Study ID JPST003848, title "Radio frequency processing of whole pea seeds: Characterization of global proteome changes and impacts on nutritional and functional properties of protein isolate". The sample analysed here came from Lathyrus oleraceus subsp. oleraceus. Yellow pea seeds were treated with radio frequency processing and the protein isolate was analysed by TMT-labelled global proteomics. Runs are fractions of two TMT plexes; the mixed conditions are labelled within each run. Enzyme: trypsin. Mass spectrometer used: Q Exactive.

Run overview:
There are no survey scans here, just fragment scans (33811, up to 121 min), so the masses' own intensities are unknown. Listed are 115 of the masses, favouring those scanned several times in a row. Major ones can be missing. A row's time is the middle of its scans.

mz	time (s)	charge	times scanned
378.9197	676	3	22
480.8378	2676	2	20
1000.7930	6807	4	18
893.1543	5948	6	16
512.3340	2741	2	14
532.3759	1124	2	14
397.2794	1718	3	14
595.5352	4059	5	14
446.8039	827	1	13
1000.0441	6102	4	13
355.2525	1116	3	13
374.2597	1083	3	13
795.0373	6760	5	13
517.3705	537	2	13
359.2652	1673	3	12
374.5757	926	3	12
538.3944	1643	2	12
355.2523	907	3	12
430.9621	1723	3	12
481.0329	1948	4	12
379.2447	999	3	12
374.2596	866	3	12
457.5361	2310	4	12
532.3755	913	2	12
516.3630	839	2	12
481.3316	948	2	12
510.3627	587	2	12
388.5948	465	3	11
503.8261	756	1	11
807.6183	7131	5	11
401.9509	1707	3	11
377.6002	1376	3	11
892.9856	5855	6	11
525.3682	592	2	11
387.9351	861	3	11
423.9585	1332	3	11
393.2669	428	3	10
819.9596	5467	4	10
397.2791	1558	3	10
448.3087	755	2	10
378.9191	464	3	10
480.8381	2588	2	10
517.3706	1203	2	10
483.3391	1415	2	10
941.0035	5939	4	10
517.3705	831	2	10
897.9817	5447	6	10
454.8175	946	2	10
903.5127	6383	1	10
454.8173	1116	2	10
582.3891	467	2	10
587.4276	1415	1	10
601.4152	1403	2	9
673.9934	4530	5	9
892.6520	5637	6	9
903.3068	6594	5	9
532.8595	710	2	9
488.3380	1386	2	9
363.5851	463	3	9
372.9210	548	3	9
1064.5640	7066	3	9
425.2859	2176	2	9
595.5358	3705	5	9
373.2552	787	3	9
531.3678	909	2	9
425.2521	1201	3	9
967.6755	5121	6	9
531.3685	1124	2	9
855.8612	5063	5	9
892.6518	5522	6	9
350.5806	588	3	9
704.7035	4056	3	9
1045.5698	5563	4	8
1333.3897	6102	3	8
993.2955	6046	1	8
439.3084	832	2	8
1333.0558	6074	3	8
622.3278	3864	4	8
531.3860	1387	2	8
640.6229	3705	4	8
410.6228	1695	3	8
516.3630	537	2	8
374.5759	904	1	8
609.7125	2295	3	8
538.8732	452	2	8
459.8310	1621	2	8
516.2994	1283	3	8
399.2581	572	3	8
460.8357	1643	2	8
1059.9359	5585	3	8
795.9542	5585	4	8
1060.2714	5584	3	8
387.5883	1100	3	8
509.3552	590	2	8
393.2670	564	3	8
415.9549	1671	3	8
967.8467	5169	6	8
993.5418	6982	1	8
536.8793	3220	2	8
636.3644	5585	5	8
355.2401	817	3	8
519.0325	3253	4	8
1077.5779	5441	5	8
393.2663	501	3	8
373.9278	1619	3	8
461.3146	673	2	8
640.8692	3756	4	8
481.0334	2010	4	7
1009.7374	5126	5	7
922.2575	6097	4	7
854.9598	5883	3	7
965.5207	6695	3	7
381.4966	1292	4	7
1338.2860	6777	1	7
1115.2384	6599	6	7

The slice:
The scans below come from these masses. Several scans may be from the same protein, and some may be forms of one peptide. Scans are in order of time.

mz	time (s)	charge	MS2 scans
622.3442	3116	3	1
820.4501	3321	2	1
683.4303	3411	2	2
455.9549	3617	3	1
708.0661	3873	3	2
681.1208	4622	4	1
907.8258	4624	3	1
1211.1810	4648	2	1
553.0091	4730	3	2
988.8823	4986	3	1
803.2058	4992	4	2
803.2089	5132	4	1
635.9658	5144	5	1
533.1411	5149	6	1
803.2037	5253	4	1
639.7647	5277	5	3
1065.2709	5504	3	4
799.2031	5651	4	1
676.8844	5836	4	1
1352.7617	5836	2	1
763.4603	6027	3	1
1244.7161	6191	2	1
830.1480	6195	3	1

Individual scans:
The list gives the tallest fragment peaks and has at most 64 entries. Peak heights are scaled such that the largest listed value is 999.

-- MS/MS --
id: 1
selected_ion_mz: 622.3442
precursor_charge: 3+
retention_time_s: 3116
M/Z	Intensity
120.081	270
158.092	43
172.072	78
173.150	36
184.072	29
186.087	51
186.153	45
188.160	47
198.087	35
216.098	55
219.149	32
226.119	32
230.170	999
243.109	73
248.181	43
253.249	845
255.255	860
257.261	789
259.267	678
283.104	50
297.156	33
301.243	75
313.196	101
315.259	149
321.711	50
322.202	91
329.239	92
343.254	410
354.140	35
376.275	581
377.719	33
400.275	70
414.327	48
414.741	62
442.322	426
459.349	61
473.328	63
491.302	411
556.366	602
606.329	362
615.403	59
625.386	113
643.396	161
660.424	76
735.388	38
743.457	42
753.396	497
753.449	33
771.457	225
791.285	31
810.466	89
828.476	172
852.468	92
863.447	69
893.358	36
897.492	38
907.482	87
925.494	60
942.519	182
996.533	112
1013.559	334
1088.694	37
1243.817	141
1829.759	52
Peak labels:
230.170  cleaved tag
556.366  b3
376.275  y1
753.396  y4
442.322  b2
491.302  y2
343.254  b1
606.329  y3
1013.559  b8
120.081  F immonium
771.457  b5
942.519  b7
828.476  b6
643.396  b4
315.259  a1
625.386  b4-H2O
996.533  b8-NH3
852.468  y5
810.466  b6-H2O
172.072  internal-GN
243.109  internal-GNA
925.494  b7-NH3
615.403  a4
216.098  internal-SQ
186.087  internal-QG
414.327  a2
158.092  internal-QG-CO
743.457  a5
735.388  y4-H2O
198.087  internal-SQ-H2O
753.449  b5-H2O
What it could be:
1. (+229.16)-IVNSQGNAVFDDK(+229.16)	high, 99%
From: Cupin type-1 domain-containing protein (KIW84_061704, A0A9D4W4Y0)

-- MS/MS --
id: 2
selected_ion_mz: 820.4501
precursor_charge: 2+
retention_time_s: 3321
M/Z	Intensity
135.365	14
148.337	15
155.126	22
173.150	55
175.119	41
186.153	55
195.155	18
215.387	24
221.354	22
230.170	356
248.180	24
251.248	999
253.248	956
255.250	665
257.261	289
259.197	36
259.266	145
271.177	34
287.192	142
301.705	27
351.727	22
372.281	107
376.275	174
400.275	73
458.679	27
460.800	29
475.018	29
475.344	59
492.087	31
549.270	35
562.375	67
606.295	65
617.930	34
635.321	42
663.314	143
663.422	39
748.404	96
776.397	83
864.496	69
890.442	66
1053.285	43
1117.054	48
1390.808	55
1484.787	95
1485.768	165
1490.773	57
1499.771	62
Peak labels:
230.170  cleaved tag
376.275  y1
663.314  b5
287.192  b1
372.281  a2
748.404  a6
776.397  b6
400.275  b2
864.496  y6
562.375  y3
890.442  b7
606.295  b4
475.344  y2
635.321  a5
663.422  y4
259.197  a1
549.270  b3
What it could be:
1. [+229.1629]-GLC[+45.9877]GGINSTSVK[+229.1629]	fairly high, 90%
From: ATP synthase subunit gamma, mitochondrial (KIW84_040333, A0A9D4X9X4)

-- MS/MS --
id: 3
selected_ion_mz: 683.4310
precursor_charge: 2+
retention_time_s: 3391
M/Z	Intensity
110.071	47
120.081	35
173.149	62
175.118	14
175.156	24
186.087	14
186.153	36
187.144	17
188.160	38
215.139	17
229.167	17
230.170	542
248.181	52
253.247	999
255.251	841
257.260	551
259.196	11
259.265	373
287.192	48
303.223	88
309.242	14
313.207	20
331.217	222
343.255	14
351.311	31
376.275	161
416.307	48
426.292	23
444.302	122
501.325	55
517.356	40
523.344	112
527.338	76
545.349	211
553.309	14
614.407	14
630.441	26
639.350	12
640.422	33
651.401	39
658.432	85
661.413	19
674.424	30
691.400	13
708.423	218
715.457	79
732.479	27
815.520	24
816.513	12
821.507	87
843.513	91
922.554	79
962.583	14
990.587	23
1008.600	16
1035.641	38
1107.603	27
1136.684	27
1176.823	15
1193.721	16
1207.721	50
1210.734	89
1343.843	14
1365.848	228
Peak labels:
230.170  cleaved tag
1365.848  p
331.217  b1
708.423  y4
545.349  b3
376.275  y1
444.302  b2
523.344  y2
843.513  b6
303.223  a1
821.507  y5
658.432  b4
715.457  b5
922.554  y6
527.338  b3-H2O
416.307  a2
517.356  a3
651.401  y3
1035.641  y7
120.081  F immonium
640.422  b4-H2O
674.424  p-H2O++
630.441  a4
815.520  a6
426.292  b2-H2O
990.587  b7
962.583  a7
691.400  y4-NH3
What it could be:
1. (+229.16)-TLTIGQFK(+229.16)	high, 99%
From: Vacuolar protein sorting-associated protein 29 (KIW84_020849, A0A9D4Y6T5)

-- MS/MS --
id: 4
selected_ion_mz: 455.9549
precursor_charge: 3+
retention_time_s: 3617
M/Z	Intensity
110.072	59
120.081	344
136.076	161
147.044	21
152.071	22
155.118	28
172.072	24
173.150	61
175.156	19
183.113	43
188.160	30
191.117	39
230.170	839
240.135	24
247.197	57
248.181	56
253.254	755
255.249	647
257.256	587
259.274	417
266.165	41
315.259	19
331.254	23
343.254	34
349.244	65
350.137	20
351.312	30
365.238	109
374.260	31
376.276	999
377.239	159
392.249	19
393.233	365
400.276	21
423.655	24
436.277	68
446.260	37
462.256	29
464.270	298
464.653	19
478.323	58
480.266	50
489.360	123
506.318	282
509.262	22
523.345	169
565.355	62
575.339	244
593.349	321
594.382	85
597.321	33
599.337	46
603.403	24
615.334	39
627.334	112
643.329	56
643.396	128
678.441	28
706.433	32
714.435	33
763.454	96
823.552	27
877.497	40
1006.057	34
Peak labels:
376.276  y1
230.170  cleaved tag
393.233  b1
593.349  b3
506.318  b2
575.339  b3-H2O
136.076  Y immonium
643.396  y4-NH3
489.360  y2
365.238  a1
763.454  b5
565.355  a3
478.323  a2
877.497  b6
706.433  b4
678.441  a4
603.403  y3
What it could be:
1. (+229.16)-YLSLGNLK(+229.16)	high, 99%
From: Golgi to ER traffic protein 4 homolog (KIW84_065028, A0A9D4WFL9)

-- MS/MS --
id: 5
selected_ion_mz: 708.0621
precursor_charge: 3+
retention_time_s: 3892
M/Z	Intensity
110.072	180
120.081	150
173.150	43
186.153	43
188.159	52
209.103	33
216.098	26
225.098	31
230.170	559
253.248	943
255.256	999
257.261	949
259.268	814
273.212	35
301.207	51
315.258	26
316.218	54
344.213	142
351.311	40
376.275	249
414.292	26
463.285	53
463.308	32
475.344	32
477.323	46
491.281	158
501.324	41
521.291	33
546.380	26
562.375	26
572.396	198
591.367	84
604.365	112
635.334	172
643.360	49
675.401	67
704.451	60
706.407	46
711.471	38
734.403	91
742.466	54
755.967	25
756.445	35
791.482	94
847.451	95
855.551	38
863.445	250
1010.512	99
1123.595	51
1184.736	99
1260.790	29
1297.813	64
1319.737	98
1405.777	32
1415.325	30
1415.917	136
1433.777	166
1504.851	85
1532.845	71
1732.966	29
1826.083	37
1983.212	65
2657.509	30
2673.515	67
Peak labels:
230.170  cleaved tag
863.445  b6
376.275  y1
110.072  H immonium
635.334  b4
120.081  F immonium
344.213  y4-NH3++
1010.512  b7
791.482  y5
734.403  b5
591.367  y3
704.451  y4
1123.595  b8
477.323  y2
706.407  a5
521.291  b3
What it could be:
1. (+229.16)-SGFNVEFLAHSLNTK(+229.16)	high, 99%
From: Cupin type-1 domain-containing protein (KIW84_061704, A0A9D4W4Y0)

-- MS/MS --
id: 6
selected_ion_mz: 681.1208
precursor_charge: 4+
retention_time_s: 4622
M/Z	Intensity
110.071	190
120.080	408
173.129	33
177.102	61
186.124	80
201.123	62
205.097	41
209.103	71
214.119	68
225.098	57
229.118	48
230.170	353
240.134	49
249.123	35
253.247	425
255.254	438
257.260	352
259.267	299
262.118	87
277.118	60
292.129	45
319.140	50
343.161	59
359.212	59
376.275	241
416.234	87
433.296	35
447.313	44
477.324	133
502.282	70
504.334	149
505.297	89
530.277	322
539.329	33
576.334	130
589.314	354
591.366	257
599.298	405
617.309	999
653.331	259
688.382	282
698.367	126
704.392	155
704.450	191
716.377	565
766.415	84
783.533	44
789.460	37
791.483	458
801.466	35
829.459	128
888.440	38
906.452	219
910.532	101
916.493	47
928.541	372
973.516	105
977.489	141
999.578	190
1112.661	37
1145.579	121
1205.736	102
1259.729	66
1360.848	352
Compared with scan 5, this peptide measures about 599.29 Da heavier. Recurring here: that scan's y1, y2, y3, y4 and y5.
Peak labels:
617.309  b4
716.377  b5
791.483  y5
120.080  F immonium
599.298  b4-H2O
928.541  y6
589.314  a4
230.170  cleaved tag
530.277  b3
688.382  a5
591.366  y3
376.275  y1
704.450  y4
999.578  y7
110.071  H immonium
477.324  y2
829.459  b6
698.367  b5-H2O
973.516  b8
910.532  y6-H2O
262.118  internal-FN
416.234  b2
186.124  internal-NV-CO
209.103  internal-AH
502.282  a3
214.119  internal-NV
1259.729  y9
201.123  internal-LS
177.102  internal-GF-CO
277.118  internal-EF
359.212  b1
343.161  internal-NVE
225.098  internal-HS
319.140  internal-GFN
229.118  internal-VE
916.493  b7
292.129  internal-SGF
205.097  internal-GF
1112.661  y8
249.123  internal-EF-CO
801.466  a6
173.129  internal-LS-CO
What it could be:
1. (+229.16)-EGNSVLSGFNVEFLAHSLNTK(+229.16)	high, 99%
From: Cupin type-1 domain-containing protein (KIW84_061704, A0A9D4W4Y0)

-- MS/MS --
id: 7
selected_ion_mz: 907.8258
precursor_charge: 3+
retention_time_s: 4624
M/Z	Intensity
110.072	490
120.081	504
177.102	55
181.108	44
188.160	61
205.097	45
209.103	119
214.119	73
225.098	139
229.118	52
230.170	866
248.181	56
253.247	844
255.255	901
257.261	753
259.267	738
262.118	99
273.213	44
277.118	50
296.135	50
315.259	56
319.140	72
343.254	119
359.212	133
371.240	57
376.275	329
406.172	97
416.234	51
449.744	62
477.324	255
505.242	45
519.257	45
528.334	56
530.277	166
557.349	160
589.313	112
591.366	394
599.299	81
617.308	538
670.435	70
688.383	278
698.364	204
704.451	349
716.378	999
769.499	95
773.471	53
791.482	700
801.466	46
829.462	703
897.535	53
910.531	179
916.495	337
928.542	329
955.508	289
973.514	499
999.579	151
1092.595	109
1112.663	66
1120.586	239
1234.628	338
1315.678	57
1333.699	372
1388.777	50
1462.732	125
Same neutral mass as scan 6, in a different charge state and at about the same time. The peaks in common include that scan's y1, y2, y3, y4, y5, y6, y7 and y8.
Peak labels:
716.378  b5
230.170  cleaved tag
829.462  b6
791.482  y5
617.308  b4
120.081  F immonium
973.514  b8
110.072  H immonium
591.366  y3
1333.699  b11
704.451  y4
1234.628  b10
916.495  b7
376.275  y1
928.542  y6
955.508  b8-H2O
688.383  a5
477.324  y2
1120.586  b9
698.364  b5-H2O
910.531  y6-H2O
530.277  b3
999.579  y7
225.098  internal-HS
359.212  b1
1462.732  b12
209.103  internal-AH
589.313  a4
1092.595  a9
262.118  internal-FN
406.172  internal-SGFN
599.299  b4-H2O
214.119  internal-NV
319.140  internal-GFN
1112.663  y8
1315.678  b11-H2O
177.102  internal-GF-CO
773.471  y5-H2O
229.118  internal-VE
416.234  b2
277.118  internal-EF
296.135  internal-AHS
1388.777  y10
801.466  a6
205.097  internal-GF
181.108  internal-AH-CO
What it could be:
1. (+229.16)-EGNSVLSGFNVEFLAHSLNTK(+229.16)	high, 99%
From: Cupin type-1 domain-containing protein (KIW84_061704, A0A9D4W4Y0)

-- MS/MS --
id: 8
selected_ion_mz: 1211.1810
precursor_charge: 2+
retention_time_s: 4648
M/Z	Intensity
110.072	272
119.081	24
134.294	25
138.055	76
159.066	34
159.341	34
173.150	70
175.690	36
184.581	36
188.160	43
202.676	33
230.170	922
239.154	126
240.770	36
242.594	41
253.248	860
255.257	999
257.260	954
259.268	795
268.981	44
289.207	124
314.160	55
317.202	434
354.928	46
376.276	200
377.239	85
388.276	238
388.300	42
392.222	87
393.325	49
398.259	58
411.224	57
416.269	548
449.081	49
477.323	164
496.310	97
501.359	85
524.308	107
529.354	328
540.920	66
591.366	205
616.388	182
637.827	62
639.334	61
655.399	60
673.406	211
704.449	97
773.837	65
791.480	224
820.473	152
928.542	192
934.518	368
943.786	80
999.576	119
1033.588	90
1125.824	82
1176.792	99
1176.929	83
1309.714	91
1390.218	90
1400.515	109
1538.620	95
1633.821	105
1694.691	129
Compared with scan 5, this peptide measures about 299.18 Da heavier. Recurring here: scan 5's y1, y2, y3, y4 and y5. Shifted by that mass: scan 5's b3 to 820.473 (b6 here), b4 to 934.518 (b7 here), b5 to 1033.588 (b8 here).
Peak labels:
230.170  cleaved tag
416.269  b2
317.202  b1
934.518  b7
529.354  b3
110.072  H immonium
388.276  a2
791.480  y5
673.406  b5
591.366  y3
376.276  y1
928.542  y6
616.388  b4
477.323  y2
820.473  b6
289.207  a1
999.576  y7
704.449  y4
1033.588  b8
501.359  a3
655.399  b5-H2O
398.259  b2-H2O
What it could be:
1. (+229.16)-SVLSGFNVEFLAHSLNTK(+229.16)	high, 99%
From: Cupin type-1 domain-containing protein (KIW84_061704, A0A9D4W4Y0)

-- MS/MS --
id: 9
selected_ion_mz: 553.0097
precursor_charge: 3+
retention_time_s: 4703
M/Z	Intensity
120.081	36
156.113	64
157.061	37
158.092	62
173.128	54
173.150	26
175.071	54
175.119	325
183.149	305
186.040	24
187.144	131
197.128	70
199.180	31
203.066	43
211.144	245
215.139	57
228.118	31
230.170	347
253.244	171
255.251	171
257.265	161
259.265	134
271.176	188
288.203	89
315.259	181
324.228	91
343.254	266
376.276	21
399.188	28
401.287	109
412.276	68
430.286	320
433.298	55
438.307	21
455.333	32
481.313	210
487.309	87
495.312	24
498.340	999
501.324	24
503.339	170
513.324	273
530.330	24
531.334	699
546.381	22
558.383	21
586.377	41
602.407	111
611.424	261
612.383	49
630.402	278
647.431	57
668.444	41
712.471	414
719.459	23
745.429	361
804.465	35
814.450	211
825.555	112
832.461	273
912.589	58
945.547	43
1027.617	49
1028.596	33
Peak labels:
498.340  y4
531.334  b3
712.471  y6
745.429  b5
230.170  cleaved tag
175.119  y1
430.286  b2
183.149  internal-LP-CO
630.402  b4
513.324  b3-H2O
832.461  b6
343.254  b1
611.424  y5
211.144  internal-LP
814.450  b6-H2O
481.313  y4-NH3
271.176  y2-NH3
315.259  a1
503.339  a3
187.144  internal-LT-CO
825.555  y7
602.407  a4
401.287  y3
324.228  internal-LPI
288.203  y2
197.128  internal-LT-H2O
412.276  b2-H2O
158.092  y1-NH3
912.589  y8
215.139  internal-LT
175.071  internal-N(+0.98)S-CO
1027.617  y9
945.547  b7
203.066  internal-N(+0.98)S
804.465  a6
What it could be:
1. (+229.16)-ISTVN(+0.98)SLTLPILR	high, 99%
From: Cupin type-1 domain-containing protein (KIW84_061704, A0A9D4W4Y0)

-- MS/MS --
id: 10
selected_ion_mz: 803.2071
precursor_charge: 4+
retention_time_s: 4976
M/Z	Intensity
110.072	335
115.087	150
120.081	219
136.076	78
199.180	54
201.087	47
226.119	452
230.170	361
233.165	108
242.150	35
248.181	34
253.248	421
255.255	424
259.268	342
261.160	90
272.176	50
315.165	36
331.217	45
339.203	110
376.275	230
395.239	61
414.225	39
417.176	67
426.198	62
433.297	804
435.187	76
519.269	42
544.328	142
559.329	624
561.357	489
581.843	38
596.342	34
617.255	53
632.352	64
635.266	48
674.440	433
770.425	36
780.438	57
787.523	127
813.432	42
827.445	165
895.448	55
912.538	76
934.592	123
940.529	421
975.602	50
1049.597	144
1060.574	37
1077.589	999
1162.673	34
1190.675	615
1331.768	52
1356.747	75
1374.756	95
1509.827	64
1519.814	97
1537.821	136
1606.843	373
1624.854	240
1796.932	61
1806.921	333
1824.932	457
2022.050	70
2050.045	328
Peak labels:
1077.589  b8
433.297  y2
559.329  b3
1190.675  b9
561.357  y3
1824.932  b15
226.119  internal-PQ
674.440  y4
940.529  b7
1606.843  b13-H2O
230.170  cleaved tag
110.072  H immonium
1806.921  b15-H2O
2050.045  b17
1624.854  b13
376.275  y1
120.081  F immonium
827.445  b6
1049.597  a8
544.328  y3-NH3
1537.821  b12
787.523  y5
934.592  y6
339.203  internal-PQL
233.165  internal-IF-CO
1519.814  b12-H2O
1374.756  b11
261.160  internal-IF
136.076  Y immonium
435.187  internal-PSYS
912.538  a7
1356.747  b11-H2O
2022.050  a17
1509.827  a12
632.352  internal-PNGLHL
426.198  internal-P(+15.99)SPQ
1796.932  a15
635.266  internal-PSYSP(+15.99)S
201.087  internal-SP(+15.99)
331.217  b1
519.269  internal-PNGLH
770.425  b5
242.150  internal-QL
1162.673  a9
What it could be:
1. (+229.16)-TIDPNGLHLPSYSP(+15.99)SPQLIFIIQGK(+229.16)	medium, 70%
From: Cupin type-1 domain-containing protein (KIW84_061704, A0A9D4W4Y0), if the peptide is right

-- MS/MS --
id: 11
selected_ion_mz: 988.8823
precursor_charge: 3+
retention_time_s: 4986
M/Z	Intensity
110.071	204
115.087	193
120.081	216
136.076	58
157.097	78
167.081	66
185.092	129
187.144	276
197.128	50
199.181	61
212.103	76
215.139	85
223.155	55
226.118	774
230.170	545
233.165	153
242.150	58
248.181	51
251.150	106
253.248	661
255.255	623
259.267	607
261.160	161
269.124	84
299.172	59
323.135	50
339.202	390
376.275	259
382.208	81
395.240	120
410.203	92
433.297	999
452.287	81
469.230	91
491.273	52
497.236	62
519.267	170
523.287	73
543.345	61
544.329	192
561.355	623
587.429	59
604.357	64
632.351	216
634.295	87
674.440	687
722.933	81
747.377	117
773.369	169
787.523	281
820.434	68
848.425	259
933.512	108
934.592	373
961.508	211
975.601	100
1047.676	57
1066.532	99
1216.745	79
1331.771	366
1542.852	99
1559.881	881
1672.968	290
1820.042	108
Peak labels:
433.297  y2
674.440  y4
561.355  y3
230.170  cleaved tag
339.202  internal-PQL
934.592  y6
787.523  y5
187.144  a2
848.425  b8
376.275  y1
120.081  F immonium
632.351  internal-PNGLHL
961.508  b9
110.071  H immonium
544.329  y3-NH3
519.267  internal-PNGLH
933.512  a9
1820.042  y14
410.203  internal-PSPQ
215.139  b2
269.124  internal-PNG
382.208  internal-PNGL
452.287  internal-PQLI
523.287  internal-PSPQL
820.434  a8
543.345  y3-H2O
299.172  internal-IQG
136.076  Y immonium
1047.676  y7
197.128  b2-H2O
What it could be:
1. TIDPNGLHLPSYSPSPQLIFIIQGK(+229.16)	fairly high, 90%
From: Cupin type-1 domain-containing protein (KIW84_061704, A0A9D4W4Y0)

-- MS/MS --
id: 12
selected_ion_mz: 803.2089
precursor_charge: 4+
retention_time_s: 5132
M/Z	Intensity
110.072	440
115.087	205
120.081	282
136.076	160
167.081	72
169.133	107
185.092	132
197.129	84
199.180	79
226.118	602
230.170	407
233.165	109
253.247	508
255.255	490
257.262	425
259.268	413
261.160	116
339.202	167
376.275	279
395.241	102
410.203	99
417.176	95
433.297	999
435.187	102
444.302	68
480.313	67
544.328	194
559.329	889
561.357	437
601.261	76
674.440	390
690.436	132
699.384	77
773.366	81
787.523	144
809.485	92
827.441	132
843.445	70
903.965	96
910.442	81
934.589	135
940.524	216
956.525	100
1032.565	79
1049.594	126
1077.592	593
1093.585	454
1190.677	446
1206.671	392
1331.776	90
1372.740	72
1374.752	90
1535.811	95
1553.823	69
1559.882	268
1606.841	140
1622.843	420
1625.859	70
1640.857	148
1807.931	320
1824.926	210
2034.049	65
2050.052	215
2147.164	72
Peak labels:
433.297  y2
559.329  b3
226.118  internal-PQ
1093.585  b8
110.072  H immonium
561.357  y3
1622.843  b13-H2O
230.170  cleaved tag
1206.671  b9
674.440  y4
1807.931  b15-NH3
120.081  F immonium
376.275  y1
940.524  b7
2050.052  b17
1824.926  b15
544.328  y3-NH3
339.202  internal-PQL
136.076  Y immonium
1640.857  b13
787.523  y5
934.589  y6
185.092  internal-PS
827.441  b6
261.160  internal-IF
233.165  internal-IF-CO
435.187  internal-PSYS
410.203  internal-PSPQ
903.965  b15-H2O++
1535.811  b12-H2O
1374.752  y23-H2O++
1372.740  b11-H2O
167.081  internal-PS-H2O
1553.823  b12
444.302  b2
What it could be:
1. (+229.16)-TIDPNGLH(+15.99)LPSYSPSPQLIFIIQGK(+229.16)	low, 45%
2. (+229.16)-TIDPNGLHLP(+15.99)SYSPSPQLIFIIQGK(+229.16)	very low, 20%
From: Cupin type-1 domain-containing protein (KIW84_061704, A0A9D4W4Y0), if the peptide is right

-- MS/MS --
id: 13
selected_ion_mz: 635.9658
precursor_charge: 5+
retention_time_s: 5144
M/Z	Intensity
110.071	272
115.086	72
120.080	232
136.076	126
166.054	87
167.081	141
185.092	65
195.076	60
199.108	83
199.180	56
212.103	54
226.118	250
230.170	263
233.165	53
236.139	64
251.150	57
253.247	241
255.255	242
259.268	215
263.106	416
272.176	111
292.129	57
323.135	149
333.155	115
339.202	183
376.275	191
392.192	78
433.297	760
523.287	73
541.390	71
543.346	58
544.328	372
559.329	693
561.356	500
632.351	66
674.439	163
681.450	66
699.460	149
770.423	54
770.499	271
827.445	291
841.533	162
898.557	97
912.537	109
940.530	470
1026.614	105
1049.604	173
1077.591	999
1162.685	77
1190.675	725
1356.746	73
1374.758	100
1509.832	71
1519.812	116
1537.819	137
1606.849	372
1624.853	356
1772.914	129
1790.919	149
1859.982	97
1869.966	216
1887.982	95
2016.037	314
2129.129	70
Compared with scan 11, this peptide measures about 211.17 Da heavier. The peaks in common include scan 11's y1, y2, y3 and y4.
Peak labels:
1077.591  b8
433.297  y2
1190.675  b9
559.329  b3
561.356  y3
940.530  b7
1606.849  b13-H2O
544.328  y3-NH3
1624.853  b13
2016.037  b17
827.445  b6
110.071  H immonium
770.499  y5-NH3
230.170  cleaved tag
226.118  internal-PQ
120.080  F immonium
1869.966  b16-H2O
376.275  y1
339.202  internal-PQL
674.439  y4
1790.919  b15
167.081  internal-PS(-18.01)
1537.819  b12
1772.914  b15-H2O
136.076  Y immonium
1519.812  b12-H2O
912.537  a7
1374.758  b11
1859.982  a16
1887.982  b16
392.192  internal-PS(-18.01)PQ
1162.685  a9
1356.746  b11-H2O
1509.832  a12
2129.129  b18
632.351  internal-PNGLHL
185.092  internal-PS
543.346  y3-H2O
251.150  internal-LH
770.423  b5
212.103  internal-PN
What it could be:
1. (+229.16)-TIDPNGLHLPSYSPS(-18.01)PQLIFIIQGK(+229.16)	medium, 70%
2. (+229.16)-TIDPNGLHLPSYS(-18.01)PSPQLIFIIQGK(+229.16)	very low, 15%
From: Cupin type-1 domain-containing protein (KIW84_061704, A0A9D4W4Y0)

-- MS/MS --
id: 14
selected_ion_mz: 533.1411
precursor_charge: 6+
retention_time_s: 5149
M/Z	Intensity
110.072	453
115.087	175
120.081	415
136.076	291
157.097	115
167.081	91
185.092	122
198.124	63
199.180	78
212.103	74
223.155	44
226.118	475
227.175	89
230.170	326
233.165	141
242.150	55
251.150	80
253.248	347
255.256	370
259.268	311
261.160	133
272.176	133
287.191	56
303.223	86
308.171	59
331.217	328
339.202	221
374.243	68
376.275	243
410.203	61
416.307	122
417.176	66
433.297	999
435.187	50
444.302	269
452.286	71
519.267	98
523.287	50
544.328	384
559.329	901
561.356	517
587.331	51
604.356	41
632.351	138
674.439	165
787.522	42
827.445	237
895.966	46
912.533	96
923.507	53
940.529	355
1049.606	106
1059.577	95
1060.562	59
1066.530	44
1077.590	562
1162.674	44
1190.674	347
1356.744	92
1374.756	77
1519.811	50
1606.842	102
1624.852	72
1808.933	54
Against scan 11, the neutral mass is about 229.18 Da heavier. The peaks in common include that scan's y1, y2, y3, y4 and y5. Moved by the same mass: that scan's b8 to 1077.590, b9 to 1190.674.
Peak labels:
433.297  y2
559.329  b3
1077.590  b8
561.356  y3
226.118  internal-PQ
110.072  H immonium
120.081  F immonium
544.328  y3-NH3
940.529  b7
1190.674  b9
331.217  b1
230.170  cleaved tag
136.076  Y immonium
444.302  b2
376.275  y1
827.445  b6
339.202  internal-PQL
674.439  y4
233.165  internal-IF-CO
632.351  internal-PNGLHL
261.160  internal-IF
416.307  a2
185.092  internal-PS
157.097  internal-PS-CO
1606.842  b13-H2O
519.267  internal-PNGLH
912.533  a7
1059.577  b8-H2O
1356.744  b11-H2O
167.081  internal-PS-H2O
227.175  internal-LI
303.223  a1
251.150  internal-LH
199.180  internal-LI-CO
1374.756  b11
212.103  internal-PN
1624.852  b13
452.286  internal-PQLI
374.243  internal-LIF
198.124  internal-PQ-CO
410.203  internal-PSPQ
308.171  internal-GLH
1060.562  b8-NH3
242.150  internal-QL
1808.933  b15
923.507  b7-NH3
587.331  b9-NH3++
1519.811  b12-H2O
435.187  internal-PSYS
523.287  internal-PSPQL
895.966  b15-H2O++
1162.674  a9
223.155  internal-LH-CO
787.522  y5
What it could be:
1. (+229.16)-TIDPNGLHLPSYSPSPQLIFIIQGK(+229.16)	high, 99%
From: Cupin type-1 domain-containing protein (KIW84_061704, A0A9D4W4Y0)

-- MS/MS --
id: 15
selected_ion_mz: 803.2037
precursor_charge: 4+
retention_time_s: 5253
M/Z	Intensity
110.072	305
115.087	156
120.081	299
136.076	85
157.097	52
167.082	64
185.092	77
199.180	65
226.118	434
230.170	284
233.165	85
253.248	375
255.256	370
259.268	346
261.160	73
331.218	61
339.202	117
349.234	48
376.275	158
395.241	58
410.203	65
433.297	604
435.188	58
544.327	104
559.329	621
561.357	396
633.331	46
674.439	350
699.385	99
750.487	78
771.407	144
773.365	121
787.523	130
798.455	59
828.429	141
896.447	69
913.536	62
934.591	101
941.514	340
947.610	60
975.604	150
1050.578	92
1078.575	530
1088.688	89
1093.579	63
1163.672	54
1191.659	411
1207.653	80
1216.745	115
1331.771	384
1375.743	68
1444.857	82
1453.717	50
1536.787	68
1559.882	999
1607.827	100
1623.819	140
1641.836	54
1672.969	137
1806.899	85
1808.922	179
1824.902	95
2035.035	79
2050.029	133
Peak labels: -
What it could be: unknown

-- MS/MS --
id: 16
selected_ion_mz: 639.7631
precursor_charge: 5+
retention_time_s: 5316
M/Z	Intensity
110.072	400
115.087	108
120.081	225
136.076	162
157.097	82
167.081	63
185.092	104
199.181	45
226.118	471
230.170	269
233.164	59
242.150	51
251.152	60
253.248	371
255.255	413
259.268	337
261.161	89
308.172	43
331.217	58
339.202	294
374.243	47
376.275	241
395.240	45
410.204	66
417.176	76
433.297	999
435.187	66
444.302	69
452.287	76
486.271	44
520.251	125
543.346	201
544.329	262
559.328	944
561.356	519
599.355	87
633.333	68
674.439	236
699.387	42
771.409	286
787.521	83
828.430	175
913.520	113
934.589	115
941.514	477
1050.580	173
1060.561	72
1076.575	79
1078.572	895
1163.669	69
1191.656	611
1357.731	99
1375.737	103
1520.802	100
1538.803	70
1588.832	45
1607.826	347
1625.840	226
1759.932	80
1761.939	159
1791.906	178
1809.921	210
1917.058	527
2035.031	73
Compared with scan 14, this peptide measures about 0.98 Da heavier. Recurring here: that scan's b1, b2, b3, y1, y2, y3, y4 and y5. Moved by the same mass: that scan's b6 to 828.430, b7 to 941.514, b8 to 1078.572, b9 to 1191.656, b11 to 1375.737.
Peak labels:
433.297  y2
559.328  b3
1078.572  b8
1191.656  b9
561.356  y3
941.514  b7
226.118  internal-PQ
110.072  H immonium
1607.826  b13-H2O
339.202  internal-PQL
771.409  b5
230.170  cleaved tag
544.329  y3-NH3
376.275  y1
674.439  y4
1625.840  b13
120.081  F immonium
1809.921  b15
543.346  y3-H2O
1791.906  b15-H2O
828.430  b6
1050.580  a8
136.076  Y immonium
520.251  internal-PN(+0.98)GLH
934.589  y6
913.520  a7
185.092  internal-PS
1375.737  b11
1520.802  b12-H2O
1357.731  b11-H2O
261.161  internal-IF
599.355  internal-PQLIF
787.521  y5
157.097  internal-PS-CO
452.287  internal-PQLI
2035.031  b17
1060.561  b8-H2O
1538.803  b12
444.302  b2
1163.669  a9
633.333  internal-PN(+0.98)GLHL
410.204  internal-PSPQ
435.187  internal-PSYS
167.081  internal-PS-H2O
251.152  internal-LH
233.164  internal-IF-CO
331.217  b1
242.150  internal-QL
374.243  internal-LIF
308.172  internal-GLH
What it could be:
1. (+229.16)-TIDPN(+0.98)GLHLPSYSPSPQLIFIIQGK(+229.16)	high, 98%
From: Cupin type-1 domain-containing protein (KIW84_061704, A0A9D4W4Y0)

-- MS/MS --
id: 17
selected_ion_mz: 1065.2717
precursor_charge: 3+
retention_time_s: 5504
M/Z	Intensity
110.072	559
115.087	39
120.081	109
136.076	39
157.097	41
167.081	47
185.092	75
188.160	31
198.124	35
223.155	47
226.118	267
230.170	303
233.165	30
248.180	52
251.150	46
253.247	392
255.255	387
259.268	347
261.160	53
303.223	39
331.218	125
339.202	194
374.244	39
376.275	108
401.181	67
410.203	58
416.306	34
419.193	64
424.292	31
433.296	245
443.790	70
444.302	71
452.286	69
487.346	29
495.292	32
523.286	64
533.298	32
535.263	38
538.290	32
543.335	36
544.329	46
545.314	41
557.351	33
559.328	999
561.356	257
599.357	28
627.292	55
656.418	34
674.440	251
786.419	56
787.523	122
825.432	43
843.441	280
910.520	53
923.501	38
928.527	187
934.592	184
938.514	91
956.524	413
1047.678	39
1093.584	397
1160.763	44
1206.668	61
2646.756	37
Same neutral mass as scan 14, at another charge, but 6 min later. Recurring here: scan 14's b1, b2, b3, y1, y2, y3, y4 and y5.
Peak labels:
559.328  b3
110.072  H immonium
230.170  cleaved tag
226.118  internal-PQ
561.356  y3
674.440  y4
433.296  y2
339.202  internal-PQL
934.592  y6
331.218  b1
787.523  y5
120.081  F immonium
376.275  y1
185.092  internal-PS
444.302  b2
452.286  internal-PQLI
523.286  internal-PSPQL
410.203  internal-PSPQ
261.160  internal-IF
167.081  internal-PS-H2O
223.155  internal-LH-CO
251.150  internal-LH
544.329  y3-NH3
1160.763  y8
157.097  internal-PS-CO
136.076  Y immonium
303.223  a1
374.244  internal-LIF
1047.678  y7
923.501  b7-NH3
198.124  internal-PQ-CO
416.306  a2
233.165  internal-IF-CO
599.357  internal-PQLIF
What it could be:
1. (+229.16)-TIDPNGLHLPSYSPSPQLIFIIQGK(+229.16)	high, 99%
From: Cupin type-1 domain-containing protein (KIW84_061704, A0A9D4W4Y0)

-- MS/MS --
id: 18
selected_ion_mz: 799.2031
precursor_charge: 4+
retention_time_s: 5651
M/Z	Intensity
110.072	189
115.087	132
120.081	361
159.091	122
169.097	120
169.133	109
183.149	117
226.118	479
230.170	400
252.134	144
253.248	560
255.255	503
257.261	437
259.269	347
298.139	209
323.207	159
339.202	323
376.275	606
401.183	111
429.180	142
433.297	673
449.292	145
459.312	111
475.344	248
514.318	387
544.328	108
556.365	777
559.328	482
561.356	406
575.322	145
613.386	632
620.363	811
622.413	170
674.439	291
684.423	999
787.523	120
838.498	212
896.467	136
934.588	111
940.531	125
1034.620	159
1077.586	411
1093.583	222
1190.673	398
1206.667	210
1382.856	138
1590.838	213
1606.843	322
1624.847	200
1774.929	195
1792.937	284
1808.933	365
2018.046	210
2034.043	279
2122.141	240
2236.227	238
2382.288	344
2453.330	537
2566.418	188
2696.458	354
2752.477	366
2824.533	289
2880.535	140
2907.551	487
The same neutral mass as scan 17, in a different charge state, but 2 min later. Recurring here: that scan's b3, y1, y2, y3, y4, y5 and y6.
Peak labels:
433.297  y2
376.275  y1
559.328  b3
1077.586  b8
561.356  y3
230.170  cleaved tag
1190.673  b9
1808.933  b15
120.081  F immonium
339.202  internal-PQL
1606.843  b13-H2O
674.439  y4
2034.043  b17
1624.847  b13
110.072  H immonium
896.467  b15-NH3++
940.531  b7
787.523  y5
934.588  y6
544.328  y3-NH3
What it could be:
1. (+229.16)-TIDPNGLHLPSYSPSPQLIFIIQGK(+229.16)	high, 99%
From: Cupin type-1 domain-containing protein (KIW84_061704, A0A9D4W4Y0)

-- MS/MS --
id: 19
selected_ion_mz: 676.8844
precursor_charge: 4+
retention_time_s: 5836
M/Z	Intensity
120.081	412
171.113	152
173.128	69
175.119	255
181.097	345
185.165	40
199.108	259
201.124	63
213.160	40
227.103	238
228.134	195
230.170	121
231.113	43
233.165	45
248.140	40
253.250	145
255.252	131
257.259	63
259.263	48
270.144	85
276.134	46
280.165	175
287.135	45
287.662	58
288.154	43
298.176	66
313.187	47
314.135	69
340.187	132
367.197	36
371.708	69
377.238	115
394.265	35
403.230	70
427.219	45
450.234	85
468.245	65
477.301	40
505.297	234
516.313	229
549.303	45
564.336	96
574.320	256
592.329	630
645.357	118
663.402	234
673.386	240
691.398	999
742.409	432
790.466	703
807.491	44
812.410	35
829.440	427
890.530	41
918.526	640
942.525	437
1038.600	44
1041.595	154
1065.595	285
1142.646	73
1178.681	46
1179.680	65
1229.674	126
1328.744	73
Peak labels:
691.398  b4
790.466  b5
918.526  b6
592.329  b3
942.525  y8
742.409  y6
829.440  y7
120.081  F immonium
181.097  internal-PT-H2O
1065.595  b7
199.108  internal-PT
574.320  b3-H2O
175.119  y1
673.386  b4-H2O
227.103  internal-PE
505.297  b2
663.402  a4
516.313  y4
228.134  internal-VQ
280.165  internal-PTV-H2O
1041.595  y9
171.113  internal-PT-CO
340.187  internal-PEI
1229.674  y11
230.170  cleaved tag
645.357  y5
377.238  b1
564.336  a3
270.144  internal-TVS-H2O
1328.744  y12
1142.646  y10
403.230  y3
173.128  internal-TV-CO
314.135  internal-SPE
371.708  y6++
298.176  internal-PTV
1179.680  b8 13C
201.124  internal-TV
1178.681  b8
276.134  internal-QF
427.219  internal-LSPE
287.135  y2-NH3
288.154  internal-TVS
890.530  a6
477.301  a2
248.140  internal-QF-CO
185.165  internal-VL-CO
213.160  internal-VL
812.410  y7-NH3
What it could be:
1. (+229.16)-FQSVVQFIPTVSTVLSPEIVER	high, 99%
From: ATP synthase subunit gamma, mitochondrial (KIW84_040333, A0A9D4X9X4)

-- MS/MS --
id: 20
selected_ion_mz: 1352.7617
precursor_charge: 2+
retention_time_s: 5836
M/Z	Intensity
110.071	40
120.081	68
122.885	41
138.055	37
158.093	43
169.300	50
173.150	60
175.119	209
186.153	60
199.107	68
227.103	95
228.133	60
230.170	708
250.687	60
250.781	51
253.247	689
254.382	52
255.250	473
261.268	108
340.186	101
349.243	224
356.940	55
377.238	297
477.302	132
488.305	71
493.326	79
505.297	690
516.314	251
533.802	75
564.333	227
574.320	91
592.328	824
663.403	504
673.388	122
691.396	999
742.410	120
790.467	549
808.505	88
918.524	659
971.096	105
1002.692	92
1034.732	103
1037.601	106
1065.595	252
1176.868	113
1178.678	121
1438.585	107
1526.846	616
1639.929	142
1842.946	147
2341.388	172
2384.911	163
The same neutral mass as scan 19, at another charge and at about the same time. The peaks in common include that scan's b4, b5, b6, b7, b8, y1, y4 and y6.
Peak labels:
691.396  b4
592.328  b3
230.170  cleaved tag
505.297  b2
918.524  b6
1526.846  y14
790.467  b5
663.403  a4
377.238  b1
1065.595  b7
516.314  y4
564.333  a3
349.243  a1
175.119  y1
1639.929  y15
477.302  a2
673.388  b4-H2O
1178.678  b8
742.410  y6
1037.601  a7
340.186  internal-PEI
227.103  internal-PE
574.320  b3-H2O
120.081  F immonium
199.107  internal-PT
228.133  internal-VQ
158.093  y1-NH3
What it could be:
1. (+229.16)-FQSVVQFIPTVSTVLSPEIVER	high, 99%
From: ATP synthase subunit gamma, mitochondrial (KIW84_040333, A0A9D4X9X4)

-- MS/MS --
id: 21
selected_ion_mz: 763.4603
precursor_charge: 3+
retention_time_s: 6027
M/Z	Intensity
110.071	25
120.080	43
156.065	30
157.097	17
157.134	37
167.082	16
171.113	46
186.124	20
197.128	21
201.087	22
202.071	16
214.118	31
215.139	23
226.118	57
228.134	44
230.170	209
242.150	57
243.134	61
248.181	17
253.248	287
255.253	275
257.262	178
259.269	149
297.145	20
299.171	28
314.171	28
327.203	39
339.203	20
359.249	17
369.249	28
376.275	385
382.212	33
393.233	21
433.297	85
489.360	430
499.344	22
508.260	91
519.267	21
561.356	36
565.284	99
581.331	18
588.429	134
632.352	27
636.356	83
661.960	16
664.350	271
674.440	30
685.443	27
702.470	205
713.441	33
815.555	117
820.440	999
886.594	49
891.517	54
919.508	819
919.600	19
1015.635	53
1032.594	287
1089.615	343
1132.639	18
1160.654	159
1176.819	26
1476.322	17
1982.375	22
Peak labels:
820.440  b6
919.508  b7
489.360  y2
376.275  y1
1089.615  b9
1032.594  b8
664.350  b4
230.170  cleaved tag
702.470  y4
1160.654  b10
588.429  y3
815.555  y5
565.284  b3
508.260  b2
636.356  a4
243.134  internal-IE
242.150  internal-LGA
891.517  a7
1015.635  y7
886.594  y6
171.113  internal-LG
228.134  internal-IN
327.203  internal-INV
214.118  internal-NV
369.249  internal-VGVL
314.171  internal-AIE
299.171  internal-AIN
215.139  internal-IE-CO
201.087  internal-EA
393.233  b1
186.124  internal-NV-CO
359.249  y1-NH3
157.097  internal-GV
What it could be:
1. (+229.16)-YDGVVGVLGAIEAINVLK(+229.16)	high, 99%
From: Ureidoglycolate hydrolase (KIW84_063668, A0A9D5A541)

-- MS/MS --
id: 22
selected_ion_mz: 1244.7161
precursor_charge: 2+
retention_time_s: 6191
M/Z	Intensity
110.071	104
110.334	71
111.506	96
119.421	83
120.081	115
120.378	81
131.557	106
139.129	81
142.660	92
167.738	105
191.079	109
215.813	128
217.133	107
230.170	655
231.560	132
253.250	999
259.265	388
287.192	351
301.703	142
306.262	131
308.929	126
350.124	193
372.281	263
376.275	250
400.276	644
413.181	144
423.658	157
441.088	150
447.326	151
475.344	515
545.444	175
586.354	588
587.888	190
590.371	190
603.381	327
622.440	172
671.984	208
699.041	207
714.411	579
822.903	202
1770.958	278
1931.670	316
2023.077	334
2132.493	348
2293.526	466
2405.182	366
Peak labels:
230.170  cleaved tag
400.276  b2
586.354  b3
714.411  b4
475.344  y2
287.192  b1
372.281  a2
376.275  y1
590.371  y3
120.081  F immonium
What it could be:
1. (+229.16)-GLWQPFTALLGDAISVDVK(+229.16)	fairly high, 90%
From: ATP synthase subunit gamma, mitochondrial (KIW84_040333, A0A9D4X9X4)

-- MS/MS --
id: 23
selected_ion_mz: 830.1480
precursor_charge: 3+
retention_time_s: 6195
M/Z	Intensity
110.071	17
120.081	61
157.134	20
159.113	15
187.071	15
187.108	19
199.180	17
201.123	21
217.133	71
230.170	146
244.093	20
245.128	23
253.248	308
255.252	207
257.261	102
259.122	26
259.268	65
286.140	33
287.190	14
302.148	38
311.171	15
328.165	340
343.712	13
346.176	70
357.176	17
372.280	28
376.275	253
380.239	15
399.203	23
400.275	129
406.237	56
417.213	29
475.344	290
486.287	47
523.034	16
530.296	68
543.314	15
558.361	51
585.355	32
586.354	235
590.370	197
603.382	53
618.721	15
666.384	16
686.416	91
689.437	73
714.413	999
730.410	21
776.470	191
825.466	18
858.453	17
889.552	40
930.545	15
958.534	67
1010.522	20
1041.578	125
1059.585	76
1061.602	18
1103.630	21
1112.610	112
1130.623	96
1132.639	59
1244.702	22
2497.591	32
The same neutral mass as scan 22, at another charge and at about the same time. The peaks in common include that scan's b1, b2, b3, b4, y1, y2 and y3.
Peak labels:
714.413  b4
328.165  internal-PFT-H2O
475.344  y2
376.275  y1
586.354  b3
590.370  y3
776.470  y5
230.170  cleaved tag
400.275  b2
1041.578  b7-H2O
1112.610  b8-H2O
1130.623  b8
686.416  a4
1059.585  b7
689.437  y4
217.133  internal-PF-CO
346.176  internal-PFT
530.296  internal-PFTAL
958.534  b6
120.081  F immonium
1132.639  y9
558.361  a3
889.552  y6
286.140  internal-LGD
417.213  internal-PFTA
372.280  a2
245.128  internal-PF
201.123  internal-IS
244.093  internal-GDA
187.108  internal-SV
357.176  internal-LGDA
930.545  a6
187.071  internal-DA
159.113  internal-SV-CO
287.190  b1
What it could be:
1. (+229.16)-GLWQPFTALLGDAISVDVK(+229.16)	high, 99%
From: ATP synthase subunit gamma, mitochondrial (KIW84_040333, A0A9D4X9X4)

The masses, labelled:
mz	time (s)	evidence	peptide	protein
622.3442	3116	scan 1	(+229.16)-IVNSQGNAVFDDK(+229.16)	Cupin type-1 domain-containing protein (A0A9D4W4Y0)
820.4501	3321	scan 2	[+229.1629]-GLC[+45.9877]GGINSTSVK[+229.1629]	ATP synthase subunit gamma, mitochondrial (A0A9D4X9X4)
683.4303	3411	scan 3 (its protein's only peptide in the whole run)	(+229.16)-TLTIGQFK(+229.16)	Vacuolar protein sorting-associated protein 29 (A0A9D4Y6T5) (rests on one peptide)
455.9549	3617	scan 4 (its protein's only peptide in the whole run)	(+229.16)-YLSLGNLK(+229.16)	Golgi to ER traffic protein 4 homolog (A0A9D4WFL9) (rests on one peptide)
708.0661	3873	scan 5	(+229.16)-SGFNVEFLAHSLNTK(+229.16)	Cupin type-1 domain-containing protein (A0A9D4W4Y0)
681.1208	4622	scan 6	(+229.16)-EGNSVLSGFNVEFLAHSLNTK(+229.16)	Cupin type-1 domain-containing protein (A0A9D4W4Y0)
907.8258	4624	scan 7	(+229.16)-EGNSVLSGFNVEFLAHSLNTK(+229.16)	Cupin type-1 domain-containing protein (A0A9D4W4Y0)
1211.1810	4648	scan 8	(+229.16)-SVLSGFNVEFLAHSLNTK(+229.16)	Cupin type-1 domain-containing protein (A0A9D4W4Y0)
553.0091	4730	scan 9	(+229.16)-ISTVN(+0.98)SLTLPILR	Cupin type-1 domain-containing protein (A0A9D4W4Y0)
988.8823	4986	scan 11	TIDPNGLHLPSYSPSPQLIFIIQGK(+229.16)	Cupin type-1 domain-containing protein (A0A9D4W4Y0)
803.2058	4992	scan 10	(+229.16)-TIDPNGLHLPSYSP(+15.99)SPQLIFIIQGK(+229.16) (uncertain)	Cupin type-1 domain-containing protein (A0A9D4W4Y0), if the peptide is right
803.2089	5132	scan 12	(+229.16)-TIDPNGLH(+15.99)LPSYSPSPQLIFIIQGK(+229.16) (only a guess)	Cupin type-1 domain-containing protein (A0A9D4W4Y0), if the peptide is right
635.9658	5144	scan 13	(+229.16)-TIDPNGLHLPSYSPS(-18.01)PQLIFIIQGK(+229.16) (site uncertain)	Cupin type-1 domain-containing protein (A0A9D4W4Y0)
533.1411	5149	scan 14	(+229.16)-TIDPNGLHLPSYSPSPQLIFIIQGK(+229.16)	Cupin type-1 domain-containing protein (A0A9D4W4Y0)
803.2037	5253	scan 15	unknown	-
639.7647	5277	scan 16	(+229.16)-TIDPN(+0.98)GLHLPSYSPSPQLIFIIQGK(+229.16)	Cupin type-1 domain-containing protein (A0A9D4W4Y0)
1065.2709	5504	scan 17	(+229.16)-TIDPNGLHLPSYSPSPQLIFIIQGK(+229.16)	Cupin type-1 domain-containing protein (A0A9D4W4Y0)
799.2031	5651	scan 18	(+229.16)-TIDPNGLHLPSYSPSPQLIFIIQGK(+229.16)	Cupin type-1 domain-containing protein (A0A9D4W4Y0)
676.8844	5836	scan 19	(+229.16)-FQSVVQFIPTVSTVLSPEIVER	ATP synthase subunit gamma, mitochondrial (A0A9D4X9X4)
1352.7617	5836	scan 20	(+229.16)-FQSVVQFIPTVSTVLSPEIVER	ATP synthase subunit gamma, mitochondrial (A0A9D4X9X4)
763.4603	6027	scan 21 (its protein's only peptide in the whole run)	(+229.16)-YDGVVGVLGAIEAINVLK(+229.16)	Ureidoglycolate hydrolase (A0A9D5A541) (rests on one peptide)
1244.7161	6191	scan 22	(+229.16)-GLWQPFTALLGDAISVDVK(+229.16)	ATP synthase subunit gamma, mitochondrial (A0A9D4X9X4)
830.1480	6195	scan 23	(+229.16)-GLWQPFTALLGDAISVDVK(+229.16)	ATP synthase subunit gamma, mitochondrial (A0A9D4X9X4)

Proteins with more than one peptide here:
- Scans 1, 5, 6, 7, 8, 9, 11, 13, 14, 16, 17 and 18: 6 peptides of Cupin type-1 domain-containing protein (KIW84_061704, A0A9D4W4Y0). These scans cover residues 80-104, 232-252, 426-438 and 478-490 of its 572 residues. Scans 10 and 12 may belong here too.
- Scans 2, 19, 20, 22 and 23: 3 peptides of ATP synthase subunit gamma, mitochondrial (KIW84_040333, A0A9D4X9X4). These scans cover residues 88-106, 118-129 and 206-227 of its 326 residues.